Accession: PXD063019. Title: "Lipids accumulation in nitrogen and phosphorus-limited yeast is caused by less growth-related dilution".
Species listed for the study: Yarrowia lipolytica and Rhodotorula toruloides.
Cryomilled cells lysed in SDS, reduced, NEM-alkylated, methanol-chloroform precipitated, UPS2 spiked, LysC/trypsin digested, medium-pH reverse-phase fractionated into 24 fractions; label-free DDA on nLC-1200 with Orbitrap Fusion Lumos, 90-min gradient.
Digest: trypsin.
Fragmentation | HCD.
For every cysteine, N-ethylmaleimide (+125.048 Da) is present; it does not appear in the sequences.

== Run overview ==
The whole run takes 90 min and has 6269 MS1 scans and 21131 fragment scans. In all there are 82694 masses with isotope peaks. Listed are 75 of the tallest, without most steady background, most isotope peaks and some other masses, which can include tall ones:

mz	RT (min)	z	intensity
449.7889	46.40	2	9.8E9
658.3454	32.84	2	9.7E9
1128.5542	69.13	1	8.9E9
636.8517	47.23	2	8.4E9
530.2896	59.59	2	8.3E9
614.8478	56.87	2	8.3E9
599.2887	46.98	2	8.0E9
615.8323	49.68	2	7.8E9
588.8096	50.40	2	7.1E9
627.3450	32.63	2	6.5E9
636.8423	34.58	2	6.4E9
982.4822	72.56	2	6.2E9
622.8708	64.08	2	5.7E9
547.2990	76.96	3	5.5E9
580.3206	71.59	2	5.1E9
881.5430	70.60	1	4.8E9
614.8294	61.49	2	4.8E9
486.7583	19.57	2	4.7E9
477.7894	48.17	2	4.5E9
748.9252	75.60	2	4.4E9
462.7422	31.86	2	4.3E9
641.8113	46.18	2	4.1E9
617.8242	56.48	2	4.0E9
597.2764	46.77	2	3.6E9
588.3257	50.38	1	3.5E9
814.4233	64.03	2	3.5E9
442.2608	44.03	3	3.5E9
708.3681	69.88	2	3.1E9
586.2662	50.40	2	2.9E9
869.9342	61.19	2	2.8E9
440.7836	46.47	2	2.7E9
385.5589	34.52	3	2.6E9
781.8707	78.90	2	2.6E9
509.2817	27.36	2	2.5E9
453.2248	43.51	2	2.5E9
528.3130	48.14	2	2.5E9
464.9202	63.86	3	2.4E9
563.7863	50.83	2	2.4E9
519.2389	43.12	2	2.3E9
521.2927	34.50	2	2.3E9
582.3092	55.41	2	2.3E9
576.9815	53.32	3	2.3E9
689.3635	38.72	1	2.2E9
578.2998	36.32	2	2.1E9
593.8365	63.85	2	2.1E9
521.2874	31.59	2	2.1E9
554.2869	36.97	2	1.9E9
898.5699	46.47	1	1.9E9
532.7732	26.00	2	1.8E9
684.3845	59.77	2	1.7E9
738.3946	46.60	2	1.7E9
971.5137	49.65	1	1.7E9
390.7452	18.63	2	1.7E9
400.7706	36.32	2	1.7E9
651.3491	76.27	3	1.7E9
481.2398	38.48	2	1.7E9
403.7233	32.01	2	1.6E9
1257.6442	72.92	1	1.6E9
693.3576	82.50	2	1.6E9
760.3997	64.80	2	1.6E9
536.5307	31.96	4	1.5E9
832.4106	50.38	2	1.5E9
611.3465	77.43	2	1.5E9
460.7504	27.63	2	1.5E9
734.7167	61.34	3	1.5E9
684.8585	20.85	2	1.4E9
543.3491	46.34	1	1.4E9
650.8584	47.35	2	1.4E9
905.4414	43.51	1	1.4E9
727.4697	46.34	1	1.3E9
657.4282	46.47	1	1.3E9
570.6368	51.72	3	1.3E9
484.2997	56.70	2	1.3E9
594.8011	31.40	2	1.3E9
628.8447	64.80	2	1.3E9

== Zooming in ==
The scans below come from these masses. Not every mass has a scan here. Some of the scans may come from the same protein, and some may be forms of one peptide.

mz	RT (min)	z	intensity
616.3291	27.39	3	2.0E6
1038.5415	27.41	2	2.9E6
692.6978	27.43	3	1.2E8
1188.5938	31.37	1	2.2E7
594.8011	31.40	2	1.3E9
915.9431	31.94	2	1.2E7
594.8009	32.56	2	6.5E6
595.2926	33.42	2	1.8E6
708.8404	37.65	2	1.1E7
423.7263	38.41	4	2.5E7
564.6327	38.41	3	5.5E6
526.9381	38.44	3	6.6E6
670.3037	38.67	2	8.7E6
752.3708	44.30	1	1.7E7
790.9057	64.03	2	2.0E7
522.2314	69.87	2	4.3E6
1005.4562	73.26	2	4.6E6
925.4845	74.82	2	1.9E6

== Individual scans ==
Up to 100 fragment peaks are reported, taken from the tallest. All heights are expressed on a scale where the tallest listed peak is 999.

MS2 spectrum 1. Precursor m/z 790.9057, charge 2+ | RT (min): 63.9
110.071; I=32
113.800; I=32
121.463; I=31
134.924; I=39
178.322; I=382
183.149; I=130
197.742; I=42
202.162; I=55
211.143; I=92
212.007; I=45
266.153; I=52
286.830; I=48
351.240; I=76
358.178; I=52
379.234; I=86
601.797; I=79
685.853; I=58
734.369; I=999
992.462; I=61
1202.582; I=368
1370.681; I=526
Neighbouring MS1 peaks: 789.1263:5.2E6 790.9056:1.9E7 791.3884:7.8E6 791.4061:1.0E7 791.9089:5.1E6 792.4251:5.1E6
Annotated peaks: a2 = 183.15, b2 = 211.14, int. PPA = 266.15, a4 = 351.24, b4 = 379.23, y12++ = 601.80, y14++ = 685.85, y15++ = 734.37, y10 = 992.46, y12 = 1202.58, y14 = 1370.68
Putative IDs:
1. LPPAPLDSGPFGAEGR, probability 90%
Source protein: Fungal specific transcription factor domain-domain containing protein (FGENESH: predicted gene_11.131, A0A0K3CJF2)

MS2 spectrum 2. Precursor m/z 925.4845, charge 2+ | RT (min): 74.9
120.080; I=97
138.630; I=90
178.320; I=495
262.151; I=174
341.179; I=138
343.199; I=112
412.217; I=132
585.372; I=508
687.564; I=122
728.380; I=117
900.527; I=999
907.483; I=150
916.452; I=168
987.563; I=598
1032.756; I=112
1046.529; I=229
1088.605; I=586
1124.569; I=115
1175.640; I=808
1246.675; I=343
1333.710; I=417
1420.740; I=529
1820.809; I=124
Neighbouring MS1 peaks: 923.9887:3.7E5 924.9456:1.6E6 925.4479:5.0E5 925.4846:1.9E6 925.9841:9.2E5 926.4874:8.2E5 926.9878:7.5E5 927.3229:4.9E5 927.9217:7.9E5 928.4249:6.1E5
Annotated peaks: imm(F) = 120.08, y2 = 262.15, b4-H2O = 341.18, b5-H2O = 412.22, y5 = 585.37, y8 = 900.53, y9 = 987.56, y10 = 1088.61, y11 = 1175.64, y12 = 1246.68, y13 = 1333.71, y14 = 1420.74
Putative IDs:
1. ALSSASSASTSPFAPLLSR, probability 99%
Source protein: Nucleoporin nup189 (FGENESH: predicted gene_14.92, A0A0K3CTW7)

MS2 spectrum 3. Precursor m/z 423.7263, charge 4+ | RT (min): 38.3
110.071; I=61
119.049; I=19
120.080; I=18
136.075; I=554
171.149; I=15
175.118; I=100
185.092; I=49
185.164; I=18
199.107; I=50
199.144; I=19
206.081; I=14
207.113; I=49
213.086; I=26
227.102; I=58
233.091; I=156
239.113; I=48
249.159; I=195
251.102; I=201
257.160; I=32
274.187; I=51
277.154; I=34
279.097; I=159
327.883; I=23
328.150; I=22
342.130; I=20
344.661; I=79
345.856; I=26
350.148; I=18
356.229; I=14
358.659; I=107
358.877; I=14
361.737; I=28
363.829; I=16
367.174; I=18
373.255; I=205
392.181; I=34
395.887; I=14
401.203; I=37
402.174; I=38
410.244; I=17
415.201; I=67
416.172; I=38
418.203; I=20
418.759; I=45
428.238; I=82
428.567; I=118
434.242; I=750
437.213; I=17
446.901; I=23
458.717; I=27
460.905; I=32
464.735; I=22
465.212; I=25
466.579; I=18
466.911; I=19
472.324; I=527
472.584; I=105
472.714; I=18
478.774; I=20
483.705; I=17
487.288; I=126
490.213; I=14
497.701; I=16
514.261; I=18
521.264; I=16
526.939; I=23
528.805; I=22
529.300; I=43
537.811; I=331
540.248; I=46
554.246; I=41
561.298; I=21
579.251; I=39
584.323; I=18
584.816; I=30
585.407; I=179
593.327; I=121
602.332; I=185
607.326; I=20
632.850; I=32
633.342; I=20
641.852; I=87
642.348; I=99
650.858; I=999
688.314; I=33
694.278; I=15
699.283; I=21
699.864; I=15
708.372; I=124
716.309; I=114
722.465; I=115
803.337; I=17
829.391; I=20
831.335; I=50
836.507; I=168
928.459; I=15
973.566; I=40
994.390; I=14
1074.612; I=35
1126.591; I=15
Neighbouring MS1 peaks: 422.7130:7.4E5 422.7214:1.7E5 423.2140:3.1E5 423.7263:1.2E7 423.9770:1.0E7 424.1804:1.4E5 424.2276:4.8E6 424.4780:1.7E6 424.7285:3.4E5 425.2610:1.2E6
Annotated peaks: imm(H) = 110.07, imm(Y) = 136.08, int. VV-CO = 171.15, y1 = 175.12, int. DP-CO = 185.09, int. PE-CO = 199.11, int. VV = 199.14, int. DP = 213.09, int. PE = 227.10, int. TH = 239.11, a2 = 249.16, int. YD-CO = 251.10, y2-NH3 = 257.16, y2 = 274.19, b2 = 277.15, int. YD = 279.10, int. PET = 328.15, int. DPE = 342.13, y3-NH3 = 356.23, y9+++ = 358.88, y6++ = 361.74, y3 = 373.26, b3 = 392.18, y7-NH3++ = 410.24, y7++ = 418.76, y11+++ = 434.24, int. PETH = 465.21, y4 = 472.32, y12+++ = 472.58, y8-NH3++ = 478.77, y8++ = 487.29, int. THNH = 490.21, y13+++ = 526.94, y9-H2O++ = 528.81, y9-NH3++ = 529.30, y9++ = 537.81, b9++ = 554.25, int. PETHN = 579.25, y5 = 585.41, y10-H2O++ = 593.33, y10++ = 602.33, y11-H2O++ = 641.85, y11-NH3++ = 642.35, y11++ = 650.86, y12-NH3++ = 699.86, y12++ = 708.37, int. PETHNH = 716.31, y6 = 722.47, y7 = 836.51, y8 = 973.57, y9 = 1074.61
Putative IDs:
1. IYDPETHNHIVVVR, probability 99%
Source protein: Nucleolar GTP-binding protein 2 (FGENESH: predicted gene_5.436, A0A0K3CET4)

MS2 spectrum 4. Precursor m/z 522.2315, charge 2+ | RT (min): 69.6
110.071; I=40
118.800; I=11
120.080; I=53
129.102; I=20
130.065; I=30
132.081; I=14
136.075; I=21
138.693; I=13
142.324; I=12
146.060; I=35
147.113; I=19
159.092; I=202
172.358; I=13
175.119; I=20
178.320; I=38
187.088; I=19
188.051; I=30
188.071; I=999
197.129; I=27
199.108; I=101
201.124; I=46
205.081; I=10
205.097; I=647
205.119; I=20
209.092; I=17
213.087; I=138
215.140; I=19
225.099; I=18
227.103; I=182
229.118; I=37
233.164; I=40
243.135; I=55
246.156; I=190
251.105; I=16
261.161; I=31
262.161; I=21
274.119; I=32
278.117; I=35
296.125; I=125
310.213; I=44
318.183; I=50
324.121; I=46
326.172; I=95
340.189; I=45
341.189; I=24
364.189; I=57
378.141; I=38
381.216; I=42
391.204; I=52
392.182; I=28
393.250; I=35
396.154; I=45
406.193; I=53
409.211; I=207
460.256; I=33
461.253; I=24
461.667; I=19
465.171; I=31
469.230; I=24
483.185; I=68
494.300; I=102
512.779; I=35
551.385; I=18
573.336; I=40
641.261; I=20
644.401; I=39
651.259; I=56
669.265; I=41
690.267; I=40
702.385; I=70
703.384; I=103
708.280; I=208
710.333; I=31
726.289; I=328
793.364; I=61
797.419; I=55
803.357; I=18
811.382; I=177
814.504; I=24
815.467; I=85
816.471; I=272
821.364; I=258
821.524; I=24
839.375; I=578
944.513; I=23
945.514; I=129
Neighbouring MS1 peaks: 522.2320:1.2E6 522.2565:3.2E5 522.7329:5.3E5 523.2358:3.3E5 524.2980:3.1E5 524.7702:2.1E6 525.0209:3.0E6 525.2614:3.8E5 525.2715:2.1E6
Annotated peaks: imm(H) = 110.07, imm(W) = 159.09, y1-H2O = 187.09, y1 = 205.10, y2 = 318.18, b3-H2O = 378.14, b3 = 396.15, b4-H2O = 465.17, b4 = 483.19, b5-H2O = 651.26, b5 = 669.27, b6-H2O = 708.28, b6 = 726.29, a7 = 811.38, b7-H2O = 821.36, b7 = 839.38
Putative IDs:
1. EEHSWGLW, probability 98%
Source protein: Nucleolar GTP-binding protein 2 (FGENESH: predicted gene_5.436, A0A0K3CET4)

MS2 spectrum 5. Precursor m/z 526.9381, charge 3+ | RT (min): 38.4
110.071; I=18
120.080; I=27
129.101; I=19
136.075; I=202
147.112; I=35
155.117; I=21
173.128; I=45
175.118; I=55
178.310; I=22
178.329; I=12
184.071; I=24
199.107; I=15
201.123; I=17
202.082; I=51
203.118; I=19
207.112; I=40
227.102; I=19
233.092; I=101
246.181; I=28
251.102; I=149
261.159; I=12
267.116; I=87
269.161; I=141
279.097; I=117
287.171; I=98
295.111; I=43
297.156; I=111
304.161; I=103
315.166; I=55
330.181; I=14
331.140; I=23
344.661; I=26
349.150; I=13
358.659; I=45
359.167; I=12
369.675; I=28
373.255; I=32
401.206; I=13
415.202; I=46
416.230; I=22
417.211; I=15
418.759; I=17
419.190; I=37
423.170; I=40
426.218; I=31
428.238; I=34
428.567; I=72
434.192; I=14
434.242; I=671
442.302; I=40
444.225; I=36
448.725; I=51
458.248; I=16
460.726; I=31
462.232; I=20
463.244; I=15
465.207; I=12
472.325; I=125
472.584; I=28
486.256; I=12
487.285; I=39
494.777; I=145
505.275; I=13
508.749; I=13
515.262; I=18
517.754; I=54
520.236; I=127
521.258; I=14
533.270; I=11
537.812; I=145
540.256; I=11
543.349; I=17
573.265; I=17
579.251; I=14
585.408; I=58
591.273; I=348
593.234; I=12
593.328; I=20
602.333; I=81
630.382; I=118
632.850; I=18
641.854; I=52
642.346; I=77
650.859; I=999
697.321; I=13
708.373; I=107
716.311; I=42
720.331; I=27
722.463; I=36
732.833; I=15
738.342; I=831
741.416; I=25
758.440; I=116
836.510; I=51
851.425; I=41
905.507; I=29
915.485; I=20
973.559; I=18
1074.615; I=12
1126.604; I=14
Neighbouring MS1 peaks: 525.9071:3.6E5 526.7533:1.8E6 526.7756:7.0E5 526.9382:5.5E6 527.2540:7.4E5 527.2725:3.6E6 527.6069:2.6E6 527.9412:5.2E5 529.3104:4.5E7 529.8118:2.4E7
Relative to scan 3, the neutral mass is about 113.08 Da lighter. Shared peaks include that scan's y8++, y9, y9++, y10++, y11++, y11+++, y12++ and y12+++. Shifted by that mass: scan 3's b3 to 279.10 (b2 here).
Annotated peaks: imm(H) = 110.07, imm(Y) = 136.08, y1 = 175.12, a2 = 251.10, b2 = 279.10, y3 = 373.26, y7++ = 418.76, y11+++ = 434.24, int. PETH = 465.21, y4 = 472.33, y12+++ = 472.58, y8++ = 487.29, precursor-NH3+++ = 521.26, y9++ = 537.81, int. PETHN = 579.25, y5 = 585.41, y10-H2O++ = 593.33, y10++ = 602.33, y11-H2O++ = 641.85, y11-NH3++ = 642.35, y11++ = 650.86, y12++ = 708.37, int. PETHNH = 716.31, y6 = 722.46, y7 = 836.51, y8 = 973.56, y9 = 1074.62
Putative IDs:
1. YDPETHNHIVVVR, probability 99%
Source protein: Nucleolar GTP-binding protein 2 (FGENESH: predicted gene_5.436, A0A0K3CET4)

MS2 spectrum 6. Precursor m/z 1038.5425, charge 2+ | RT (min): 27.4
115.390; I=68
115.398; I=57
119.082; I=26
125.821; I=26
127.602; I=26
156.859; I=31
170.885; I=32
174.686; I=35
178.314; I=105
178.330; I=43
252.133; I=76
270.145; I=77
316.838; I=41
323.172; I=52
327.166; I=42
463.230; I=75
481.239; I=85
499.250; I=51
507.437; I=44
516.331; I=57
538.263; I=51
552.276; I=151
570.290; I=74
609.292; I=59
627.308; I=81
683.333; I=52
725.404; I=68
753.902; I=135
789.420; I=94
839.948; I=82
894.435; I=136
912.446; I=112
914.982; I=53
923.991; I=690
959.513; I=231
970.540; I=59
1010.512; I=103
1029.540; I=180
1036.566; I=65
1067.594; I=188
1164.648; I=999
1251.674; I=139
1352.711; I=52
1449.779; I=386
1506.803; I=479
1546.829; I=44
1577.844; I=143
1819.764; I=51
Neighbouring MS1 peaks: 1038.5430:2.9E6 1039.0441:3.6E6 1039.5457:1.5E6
Annotated peaks: int. PAT-H2O = 252.13, int. PAT = 270.15, b4 = 327.17, b6-H2O = 481.24, b6 = 499.25, y5 = 516.33, b7-H2O = 552.28, b7 = 570.29, b8-H2O = 609.29, b8 = 627.31, y16++ = 725.40, y17++ = 753.90, y18++ = 789.42, y19++ = 839.95, b11-H2O = 894.44, b11 = 912.45, y21-H2O++ = 914.98, y21++ = 923.99, y22++ = 959.51, y11 = 970.54, precursor-H2O++ = 1029.54, y12 = 1067.59, y13 = 1164.65, y14 = 1251.67, y15 = 1352.71, y16 = 1449.78, y17 = 1506.80, y18 = 1577.84
Putative IDs:
1. ASAPATAGPTSPPPASAGAGGVRK, probability 99%
Source protein: mitogen-activated protein kinase kinase (AAT19DRAFT_15073, A0A2T0A9M0)

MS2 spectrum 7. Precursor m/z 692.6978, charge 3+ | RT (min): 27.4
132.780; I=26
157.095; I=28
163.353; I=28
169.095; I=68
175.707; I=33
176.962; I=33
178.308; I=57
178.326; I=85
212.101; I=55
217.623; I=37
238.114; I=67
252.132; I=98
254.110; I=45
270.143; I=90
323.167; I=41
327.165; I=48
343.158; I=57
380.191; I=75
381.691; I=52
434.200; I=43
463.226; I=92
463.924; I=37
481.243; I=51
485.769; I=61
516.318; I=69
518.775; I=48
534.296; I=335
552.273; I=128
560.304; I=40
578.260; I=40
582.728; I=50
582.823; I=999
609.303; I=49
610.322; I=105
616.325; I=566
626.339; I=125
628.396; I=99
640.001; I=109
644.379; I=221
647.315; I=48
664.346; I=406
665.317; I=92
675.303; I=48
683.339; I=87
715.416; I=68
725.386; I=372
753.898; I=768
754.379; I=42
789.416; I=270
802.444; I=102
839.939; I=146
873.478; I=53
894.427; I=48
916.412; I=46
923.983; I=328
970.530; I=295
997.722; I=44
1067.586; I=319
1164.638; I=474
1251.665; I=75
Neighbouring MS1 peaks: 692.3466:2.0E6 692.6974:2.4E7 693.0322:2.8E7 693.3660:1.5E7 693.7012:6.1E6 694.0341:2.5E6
The same neutral mass as scan 6, at another charge and at about the same time. Recurring here: that scan's y11, y12, y13, y14, y17++, y18++, y19++ and y21++.
Annotated peaks: int. GV = 157.10, int. AP = 169.10, b3-H2O = 212.10, int. PAT-H2O = 252.13, int. PAT = 270.14, b4 = 327.17, int. GPTS = 343.16, b5-H2O = 380.19, y11++ = 485.77, y5 = 516.32, y12++ = 534.30, b7-H2O = 552.27, y13++ = 582.82, y21+++ = 616.33, y14++ = 626.34, y22+++ = 640.00, y7 = 644.38, y8 = 715.42, y16++ = 725.39, y17++ = 753.90, y18++ = 789.42, y9 = 802.44, y19++ = 839.94, y10 = 873.48, b11-H2O = 894.43, y21++ = 923.98, y11 = 970.53, y12 = 1067.59, y13 = 1164.64, y14 = 1251.67
Putative IDs:
1. ASAPATAGPTSPPPASAGAGGVRK, probability 99%
Source protein: mitogen-activated protein kinase kinase (AAT19DRAFT_15073, A0A2T0A9M0)

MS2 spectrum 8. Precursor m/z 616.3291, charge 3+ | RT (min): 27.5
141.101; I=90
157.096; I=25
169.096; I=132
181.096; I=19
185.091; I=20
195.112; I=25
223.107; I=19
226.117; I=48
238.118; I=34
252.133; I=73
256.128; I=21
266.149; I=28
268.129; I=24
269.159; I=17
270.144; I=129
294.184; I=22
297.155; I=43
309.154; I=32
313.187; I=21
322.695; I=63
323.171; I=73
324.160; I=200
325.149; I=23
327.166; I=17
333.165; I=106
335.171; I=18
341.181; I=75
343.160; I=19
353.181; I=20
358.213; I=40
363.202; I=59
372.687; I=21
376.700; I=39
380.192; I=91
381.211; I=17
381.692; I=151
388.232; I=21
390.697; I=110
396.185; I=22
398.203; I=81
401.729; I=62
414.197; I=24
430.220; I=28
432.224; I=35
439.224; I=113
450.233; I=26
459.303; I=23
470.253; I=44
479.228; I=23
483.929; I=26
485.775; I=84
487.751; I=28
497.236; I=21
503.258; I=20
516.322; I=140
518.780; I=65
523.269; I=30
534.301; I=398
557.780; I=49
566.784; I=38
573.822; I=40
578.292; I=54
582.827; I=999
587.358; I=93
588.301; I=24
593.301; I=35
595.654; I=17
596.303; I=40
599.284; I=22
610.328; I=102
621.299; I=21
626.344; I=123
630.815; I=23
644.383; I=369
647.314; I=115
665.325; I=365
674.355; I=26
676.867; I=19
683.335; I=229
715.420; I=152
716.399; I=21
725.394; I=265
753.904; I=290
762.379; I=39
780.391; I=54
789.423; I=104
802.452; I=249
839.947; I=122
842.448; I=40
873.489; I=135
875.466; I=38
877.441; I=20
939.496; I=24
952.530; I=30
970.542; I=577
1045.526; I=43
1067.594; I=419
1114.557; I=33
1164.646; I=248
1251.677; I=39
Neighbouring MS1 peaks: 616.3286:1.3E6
Against scan 6, the neutral mass is about 229.10 Da lighter. The two peak together, so the shorter may have broken off the longer in the ion source. The peaks in common include that scan's y11, y12, y13, y14, y16++, y17++, y18++ and y19++. Shifted by that mass: that scan's b6 to 270.14 (b3 here), b7 to 341.18 (b4 here), b8 to 398.20 (b5 here), b11 to 683.34 (b8 here).
Annotated peaks: a2 = 141.10, int. GV = 157.10, b2 = 169.10, int. SP = 185.09, int. PP = 195.11, int. AGP = 226.12, int. GPT-H2O = 238.12, b3-H2O = 252.13, int. GPT = 256.13, int. PPA = 266.15, b3 = 270.14, y6++ = 294.18, a4 = 313.19, y7++ = 322.70, b4-H2O = 323.17, int. TAGP = 327.17, b4 = 341.18, int. GPTS = 343.16, int. PPAS = 353.18, y8++ = 358.21, int. PPPA = 363.20, b5-H2O = 380.19, b5 = 398.20, y9++ = 401.73, int. PPPAS = 450.23, y4 = 459.30, y11++ = 485.78, y5 = 516.32, y12++ = 534.30, y13-H2O++ = 573.82, b7-H2O = 578.29, y13++ = 582.83, y6 = 587.36, b7 = 596.30, precursor-H2O+++ = 610.33, y14++ = 626.34, y7 = 644.38, b8-H2O = 665.33, y15++ = 676.87, b8 = 683.34, y8 = 715.42, y16++ = 725.39, y17++ = 753.90, b9-H2O = 762.38, b9 = 780.39, y18++ = 789.42, y9 = 802.45, y19++ = 839.95, y10 = 873.49, y20++ = 875.47, b10 = 877.44, y11-H2O = 952.53, y11 = 970.54, b12 = 1045.53, y12 = 1067.59, b13-H2O = 1114.56, y13 = 1164.65, y14 = 1251.68
Putative IDs:
1. PATAGPTSPPPASAGAGGVRK, probability 99%
Source protein: mitogen-activated protein kinase kinase (AAT19DRAFT_15073, A0A2T0A9M0)

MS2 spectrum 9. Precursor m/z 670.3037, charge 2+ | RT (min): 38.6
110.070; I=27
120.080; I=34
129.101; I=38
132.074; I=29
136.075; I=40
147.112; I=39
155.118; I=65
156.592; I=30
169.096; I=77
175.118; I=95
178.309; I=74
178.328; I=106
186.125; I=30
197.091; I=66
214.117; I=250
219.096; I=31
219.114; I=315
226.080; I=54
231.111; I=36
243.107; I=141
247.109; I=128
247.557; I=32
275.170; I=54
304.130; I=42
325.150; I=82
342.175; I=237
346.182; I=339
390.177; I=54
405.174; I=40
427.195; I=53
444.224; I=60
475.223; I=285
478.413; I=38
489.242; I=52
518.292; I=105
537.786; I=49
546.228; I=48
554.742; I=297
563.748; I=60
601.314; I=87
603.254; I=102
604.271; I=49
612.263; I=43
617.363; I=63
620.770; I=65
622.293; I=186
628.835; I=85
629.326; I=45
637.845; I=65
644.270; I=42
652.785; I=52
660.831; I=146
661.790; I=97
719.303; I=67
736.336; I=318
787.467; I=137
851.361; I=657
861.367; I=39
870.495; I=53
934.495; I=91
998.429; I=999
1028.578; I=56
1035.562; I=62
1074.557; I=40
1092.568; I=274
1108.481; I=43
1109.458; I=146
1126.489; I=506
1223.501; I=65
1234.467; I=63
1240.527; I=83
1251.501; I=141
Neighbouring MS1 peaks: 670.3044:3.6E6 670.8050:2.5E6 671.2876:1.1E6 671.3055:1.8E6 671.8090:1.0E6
Annotated peaks: imm(F) = 120.08, y1 = 175.12, a2 = 186.13, b2-NH3 = 197.09, b2 = 214.12, int. NQ = 243.11, b3-NH3 = 325.15, b3 = 342.18, y3 = 346.18, int. NQF = 390.18, y4 = 475.22, b4 = 489.24, y9-H2O++ = 554.74, y9++ = 563.75, b5 = 604.27, y10-NH3++ = 612.26, y10++ = 620.77, y5 = 622.29, precursor-NH3++ = 661.79, y6-NH3 = 719.30, y6 = 736.34, y7 = 851.36, y8 = 998.43, y9-H2O = 1108.48, y9-NH3 = 1109.46, y9 = 1126.49, y10-NH3 = 1223.50, y10 = 1240.53
Putative IDs:
1. VNQFDNFEGNR, probability 99%
Source protein: Cysteine synthase 1 (AAT19DRAFT_12031, A0A2T0AF42)

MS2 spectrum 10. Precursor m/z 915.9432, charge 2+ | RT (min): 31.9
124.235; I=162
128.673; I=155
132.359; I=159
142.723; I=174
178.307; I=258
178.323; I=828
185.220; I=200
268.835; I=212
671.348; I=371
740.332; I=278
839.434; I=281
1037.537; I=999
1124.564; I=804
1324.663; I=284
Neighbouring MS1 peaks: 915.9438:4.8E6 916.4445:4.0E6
Annotated peaks: y7 = 671.35, y9 = 839.43, y11 = 1037.54, y12 = 1124.56, y14 = 1324.66
Putative IDs:
1. GTSSSSSLSPTPAPGPSSAR, probability 90%
Source protein: mitogen-activated protein kinase kinase (AAT19DRAFT_15073, A0A2T0A9M0)

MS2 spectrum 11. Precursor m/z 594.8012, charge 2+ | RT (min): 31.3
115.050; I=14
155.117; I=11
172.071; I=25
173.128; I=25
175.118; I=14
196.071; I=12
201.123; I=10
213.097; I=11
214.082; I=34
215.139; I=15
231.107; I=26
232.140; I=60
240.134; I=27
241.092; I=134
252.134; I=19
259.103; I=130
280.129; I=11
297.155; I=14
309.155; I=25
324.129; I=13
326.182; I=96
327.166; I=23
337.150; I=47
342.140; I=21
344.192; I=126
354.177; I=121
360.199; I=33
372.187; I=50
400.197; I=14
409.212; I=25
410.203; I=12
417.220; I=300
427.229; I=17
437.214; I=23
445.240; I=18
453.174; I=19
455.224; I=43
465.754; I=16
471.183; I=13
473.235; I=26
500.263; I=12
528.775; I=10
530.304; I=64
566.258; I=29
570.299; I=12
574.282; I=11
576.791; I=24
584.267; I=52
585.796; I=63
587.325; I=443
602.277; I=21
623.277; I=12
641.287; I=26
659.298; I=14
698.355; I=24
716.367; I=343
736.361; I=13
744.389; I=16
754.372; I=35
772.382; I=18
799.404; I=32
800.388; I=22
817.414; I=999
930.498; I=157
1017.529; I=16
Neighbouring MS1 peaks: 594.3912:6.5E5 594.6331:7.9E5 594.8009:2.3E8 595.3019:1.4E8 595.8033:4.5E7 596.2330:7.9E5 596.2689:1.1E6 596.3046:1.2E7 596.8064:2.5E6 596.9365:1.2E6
Annotated peaks: b2 = 115.05, b3 = 172.07, int. SI-CO = 173.13, y1 = 175.12, int. SI = 201.12, int. IT = 215.14, a4 = 231.11, y2 = 232.14, b4-H2O = 241.09, b4 = 259.10, a5 = 344.19, b5-H2O = 354.18, y3 = 360.20, b5 = 372.19, y4-NH3 = 400.20, y8++ = 409.21, y4 = 417.22, a6 = 445.24, b6-H2O = 455.22, y9++ = 465.75, b6 = 473.24, y10-H2O++ = 500.26, y11-H2O++ = 528.78, y5 = 530.30, y6-NH3 = 570.30, a7 = 574.28, b7-H2O = 584.27, precursor-H2O++ = 585.80, y6 = 587.33, b7 = 602.28, b8-H2O = 641.29, b8 = 659.30, y7-H2O = 698.36, y7 = 716.37, a9 = 744.39, b9-H2O = 754.37, b9 = 772.38, y8-H2O = 799.40, y8-NH3 = 800.39, y8 = 817.41, y9 = 930.50, y10 = 1017.53
Putative IDs:
1. GGGSITEGIGQGR, probability 99%
Source protein: Cysteine synthase 1 (AAT19DRAFT_12031, A0A2T0AF42)

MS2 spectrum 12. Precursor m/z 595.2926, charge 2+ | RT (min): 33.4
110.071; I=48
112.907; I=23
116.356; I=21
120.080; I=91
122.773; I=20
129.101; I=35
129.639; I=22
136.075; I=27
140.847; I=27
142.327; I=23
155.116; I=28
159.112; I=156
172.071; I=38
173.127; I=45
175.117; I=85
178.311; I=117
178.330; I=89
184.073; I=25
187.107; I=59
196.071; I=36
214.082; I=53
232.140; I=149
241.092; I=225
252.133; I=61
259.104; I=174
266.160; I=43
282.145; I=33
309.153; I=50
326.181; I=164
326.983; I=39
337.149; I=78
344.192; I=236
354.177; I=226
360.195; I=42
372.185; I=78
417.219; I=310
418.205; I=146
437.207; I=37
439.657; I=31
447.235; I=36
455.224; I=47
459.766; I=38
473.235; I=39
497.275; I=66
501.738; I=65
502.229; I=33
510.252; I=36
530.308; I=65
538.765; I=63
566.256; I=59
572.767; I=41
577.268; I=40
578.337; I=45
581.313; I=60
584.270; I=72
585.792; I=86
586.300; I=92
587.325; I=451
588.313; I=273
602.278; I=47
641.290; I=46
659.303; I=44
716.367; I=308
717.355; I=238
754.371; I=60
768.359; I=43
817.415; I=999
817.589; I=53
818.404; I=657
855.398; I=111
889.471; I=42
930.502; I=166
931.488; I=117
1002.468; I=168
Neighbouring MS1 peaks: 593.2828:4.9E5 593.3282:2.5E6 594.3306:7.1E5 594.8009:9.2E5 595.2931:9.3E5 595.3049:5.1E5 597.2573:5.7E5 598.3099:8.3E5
Compared with scan 11, this peptide measures about 0.98 Da heavier. The peaks in common include scan 11's b3, b4, b5, b6, b7, b8, y1 and y2. Moved by the same mass: that scan's y4 to 418.21, y6 to 588.31, y7 to 717.36, y8 to 818.40, y9 to 931.49.
Annotated peaks: b3 = 172.07, y1 = 175.12, y2 = 232.14, b4-H2O = 241.09, b4 = 259.10, a5 = 344.19, b5-H2O = 354.18, b5 = 372.19, y4 = 418.21, b6-H2O = 455.22, b6 = 473.24, b7-H2O = 584.27, precursor-H2O++ = 586.30, y6 = 588.31, b7 = 602.28, b8-H2O = 641.29, b8 = 659.30, y7 = 717.36, b9-H2O = 754.37, y8 = 818.40, y9 = 931.49
Putative IDs:
1. GGGSITEGIGQ(deam)GR, probability 55%
2. GGGSITEGIGQGR picked at isotope +1, probability 30%
Either deamidation, or the instrument picked a heavier isotope.
Source protein: Cysteine synthase 1 (AAT19DRAFT_12031, A0A2T0AF42)

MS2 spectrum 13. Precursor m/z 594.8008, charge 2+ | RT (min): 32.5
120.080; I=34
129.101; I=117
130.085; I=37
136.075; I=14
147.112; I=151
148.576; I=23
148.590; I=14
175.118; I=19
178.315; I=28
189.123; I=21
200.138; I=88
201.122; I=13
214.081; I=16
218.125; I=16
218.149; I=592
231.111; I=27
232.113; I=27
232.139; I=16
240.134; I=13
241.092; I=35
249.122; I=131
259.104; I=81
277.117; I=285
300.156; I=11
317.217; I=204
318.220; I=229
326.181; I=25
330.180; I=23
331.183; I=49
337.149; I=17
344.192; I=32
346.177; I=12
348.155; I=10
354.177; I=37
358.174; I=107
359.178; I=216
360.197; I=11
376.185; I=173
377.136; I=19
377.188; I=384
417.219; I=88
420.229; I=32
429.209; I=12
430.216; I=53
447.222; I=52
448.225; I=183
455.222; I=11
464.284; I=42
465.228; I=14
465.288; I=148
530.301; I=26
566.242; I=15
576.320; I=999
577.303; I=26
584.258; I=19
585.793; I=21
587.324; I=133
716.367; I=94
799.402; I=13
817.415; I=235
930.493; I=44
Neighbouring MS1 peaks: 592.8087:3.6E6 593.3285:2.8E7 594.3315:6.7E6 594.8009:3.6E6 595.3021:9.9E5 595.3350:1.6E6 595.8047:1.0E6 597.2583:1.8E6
Same precursor as scan 11. Shared peaks include scan 11's y2, y3, y4, y5, y6, y7, y8 and y9.
Annotated peaks: y1 = 175.12, y2 = 232.14, b4-H2O = 241.09, b4 = 259.10, b5-H2O = 354.18, y3 = 360.20, y4 = 417.22, b6-H2O = 455.22, y5 = 530.30, b7-H2O = 584.26, precursor-H2O++ = 585.79, y6 = 587.32, y7 = 716.37, y8-H2O = 799.40, y8 = 817.42, y9 = 930.49
Putative IDs:
1. GGGSITEGIGQGR, probability 99%
Source protein: Cysteine synthase 1 (AAT19DRAFT_12031, A0A2T0AF42)

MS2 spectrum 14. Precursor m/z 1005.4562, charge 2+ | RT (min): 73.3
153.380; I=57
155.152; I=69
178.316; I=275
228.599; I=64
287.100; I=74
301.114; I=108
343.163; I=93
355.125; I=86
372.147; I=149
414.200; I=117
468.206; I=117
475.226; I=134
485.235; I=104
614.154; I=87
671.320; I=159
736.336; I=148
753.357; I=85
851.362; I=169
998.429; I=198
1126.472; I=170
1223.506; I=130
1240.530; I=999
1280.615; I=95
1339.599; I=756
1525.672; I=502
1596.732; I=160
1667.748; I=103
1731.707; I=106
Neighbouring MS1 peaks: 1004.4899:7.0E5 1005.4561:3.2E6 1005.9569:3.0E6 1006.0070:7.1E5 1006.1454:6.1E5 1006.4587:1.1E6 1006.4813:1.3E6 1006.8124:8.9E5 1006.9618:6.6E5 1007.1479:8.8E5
Against scan 9, this peptide measures about 670.30 Da heavier. The peaks in common include that scan's y4, y6, y7, y8, y9 and y10.
Annotated peaks: int. DNA = 301.11, b3 = 343.16, b4 = 414.20, b5-NH3 = 468.21, y4 = 475.23, b5 = 485.24, b6 = 671.32, y6 = 736.34, b7-NH3 = 753.36, y7 = 851.36, y8 = 998.43, y9 = 1126.47, y10-NH3 = 1223.51, y10 = 1240.53, y11 = 1339.60, y12 = 1525.67, y13 = 1596.73, y14 = 1667.75
Putative IDs:
1. LDNAAWVNQFDNFEGNR, probability 99%
Source protein: Cysteine synthase 1 (AAT19DRAFT_12031, A0A2T0AF42)

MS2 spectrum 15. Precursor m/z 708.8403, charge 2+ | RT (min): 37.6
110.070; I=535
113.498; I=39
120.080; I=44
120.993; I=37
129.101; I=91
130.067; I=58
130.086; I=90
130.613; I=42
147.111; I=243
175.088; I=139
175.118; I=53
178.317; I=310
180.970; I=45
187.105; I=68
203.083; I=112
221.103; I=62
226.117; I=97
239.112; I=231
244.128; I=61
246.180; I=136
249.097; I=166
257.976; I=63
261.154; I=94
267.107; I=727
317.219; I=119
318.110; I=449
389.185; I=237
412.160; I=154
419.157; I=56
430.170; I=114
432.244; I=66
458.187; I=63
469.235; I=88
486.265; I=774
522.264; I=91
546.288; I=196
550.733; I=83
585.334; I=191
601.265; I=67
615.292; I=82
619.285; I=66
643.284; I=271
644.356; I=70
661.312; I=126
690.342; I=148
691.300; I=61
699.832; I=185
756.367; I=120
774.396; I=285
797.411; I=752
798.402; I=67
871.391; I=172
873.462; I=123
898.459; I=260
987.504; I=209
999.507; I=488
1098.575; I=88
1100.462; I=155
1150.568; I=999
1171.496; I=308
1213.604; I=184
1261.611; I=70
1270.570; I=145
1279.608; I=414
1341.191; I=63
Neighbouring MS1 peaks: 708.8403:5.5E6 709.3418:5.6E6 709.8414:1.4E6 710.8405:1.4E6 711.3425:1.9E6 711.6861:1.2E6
Annotated peaks: imm(H) = 110.07, y1-H2O = 129.10, y1-NH3 = 130.09, y1 = 147.11, a2 = 239.11, y2 = 246.18, b2-H2O = 249.10, b2 = 267.11, y3 = 317.22, b3-H2O = 412.16, b3 = 430.17, y4 = 432.24, int. LDND = 458.19, y5 = 546.29, b9++ = 550.73, b5 = 643.28, y6 = 661.31, precursor-H2O++ = 699.83, b6 = 756.37, y7 = 774.40, b7 = 871.39, y8 = 873.46, y9 = 987.50, b9 = 1100.46, y10 = 1150.57, b10 = 1171.50, y11-H2O = 1261.61, b11 = 1270.57, y11 = 1279.61
Putative IDs:
1. HEYNVLDNDAVK, probability 99%
Source protein: Exocyst complex component SEC15 (RHTO0S_14e02080g, A0A061BJX5)

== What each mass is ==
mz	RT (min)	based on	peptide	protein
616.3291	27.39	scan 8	PATAGPTSPPPASAGAGGVRK	mitogen-activated protein kinase kinase (A0A2T0A9M0)
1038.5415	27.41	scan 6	ASAPATAGPTSPPPASAGAGGVRK	mitogen-activated protein kinase kinase (A0A2T0A9M0)
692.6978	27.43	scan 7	ASAPATAGPTSPPPASAGAGGVRK	mitogen-activated protein kinase kinase (A0A2T0A9M0)
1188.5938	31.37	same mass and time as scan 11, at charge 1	GGGSITEGIGQGR	Cysteine synthase 1 (A0A2T0AF42)
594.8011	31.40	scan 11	GGGSITEGIGQGR	Cysteine synthase 1 (A0A2T0AF42)
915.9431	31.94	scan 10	GTSSSSSLSPTPAPGPSSAR	mitogen-activated protein kinase kinase (A0A2T0A9M0)
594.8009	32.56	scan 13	GGGSITEGIGQGR	Cysteine synthase 1 (A0A2T0AF42)
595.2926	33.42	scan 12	GGGSITEGIGQ(deam)GR (uncertain)	Cysteine synthase 1 (A0A2T0AF42)
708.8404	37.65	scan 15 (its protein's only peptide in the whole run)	HEYNVLDNDAVK	Exocyst complex component SEC15 (A0A061BJX5) (rests on one peptide)
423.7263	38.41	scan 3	IYDPETHNHIVVVR	Nucleolar GTP-binding protein 2 (A0A0K3CET4)
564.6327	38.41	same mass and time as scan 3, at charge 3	IYDPETHNHIVVVR	Nucleolar GTP-binding protein 2 (A0A0K3CET4)
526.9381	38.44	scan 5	YDPETHNHIVVVR	Nucleolar GTP-binding protein 2 (A0A0K3CET4)
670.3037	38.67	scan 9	VNQFDNFEGNR	Cysteine synthase 1 (A0A2T0AF42)
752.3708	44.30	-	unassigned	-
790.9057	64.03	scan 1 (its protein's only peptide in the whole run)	LPPAPLDSGPFGAEGR	Fungal specific transcription factor domain-domain containing protein (A0A0K3CJF2) (rests on one peptide)
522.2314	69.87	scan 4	EEHSWGLW	Nucleolar GTP-binding protein 2 (A0A0K3CET4)
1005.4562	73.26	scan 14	LDNAAWVNQFDNFEGNR	Cysteine synthase 1 (A0A2T0AF42)
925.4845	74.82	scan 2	ALSSASSASTSPFAPLLSR	Nucleoporin nup189 (A0A0K3CTW7)

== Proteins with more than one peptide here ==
- Scans 3, 4 and 5: 3 peptides of Nucleolar GTP-binding protein 2 (FGENESH: predicted gene_5.436, A0A0K3CET4). These scans cover residues 994-1007 and 1099-1106 of its 1427 residues.
- Scans 6, 7, 8 and 10: 3 peptides of mitogen-activated protein kinase kinase (AAT19DRAFT_15073, A0A2T0A9M0). These scans cover residues 119-138 and 147-170 of its 679 residues.
- Scans 9, 11, 12, 13 and 14: 3 peptides of Cysteine synthase 1 (AAT19DRAFT_12031, A0A2T0AF42). These scans cover residues 183-199 and 273-285 of its 388 residues.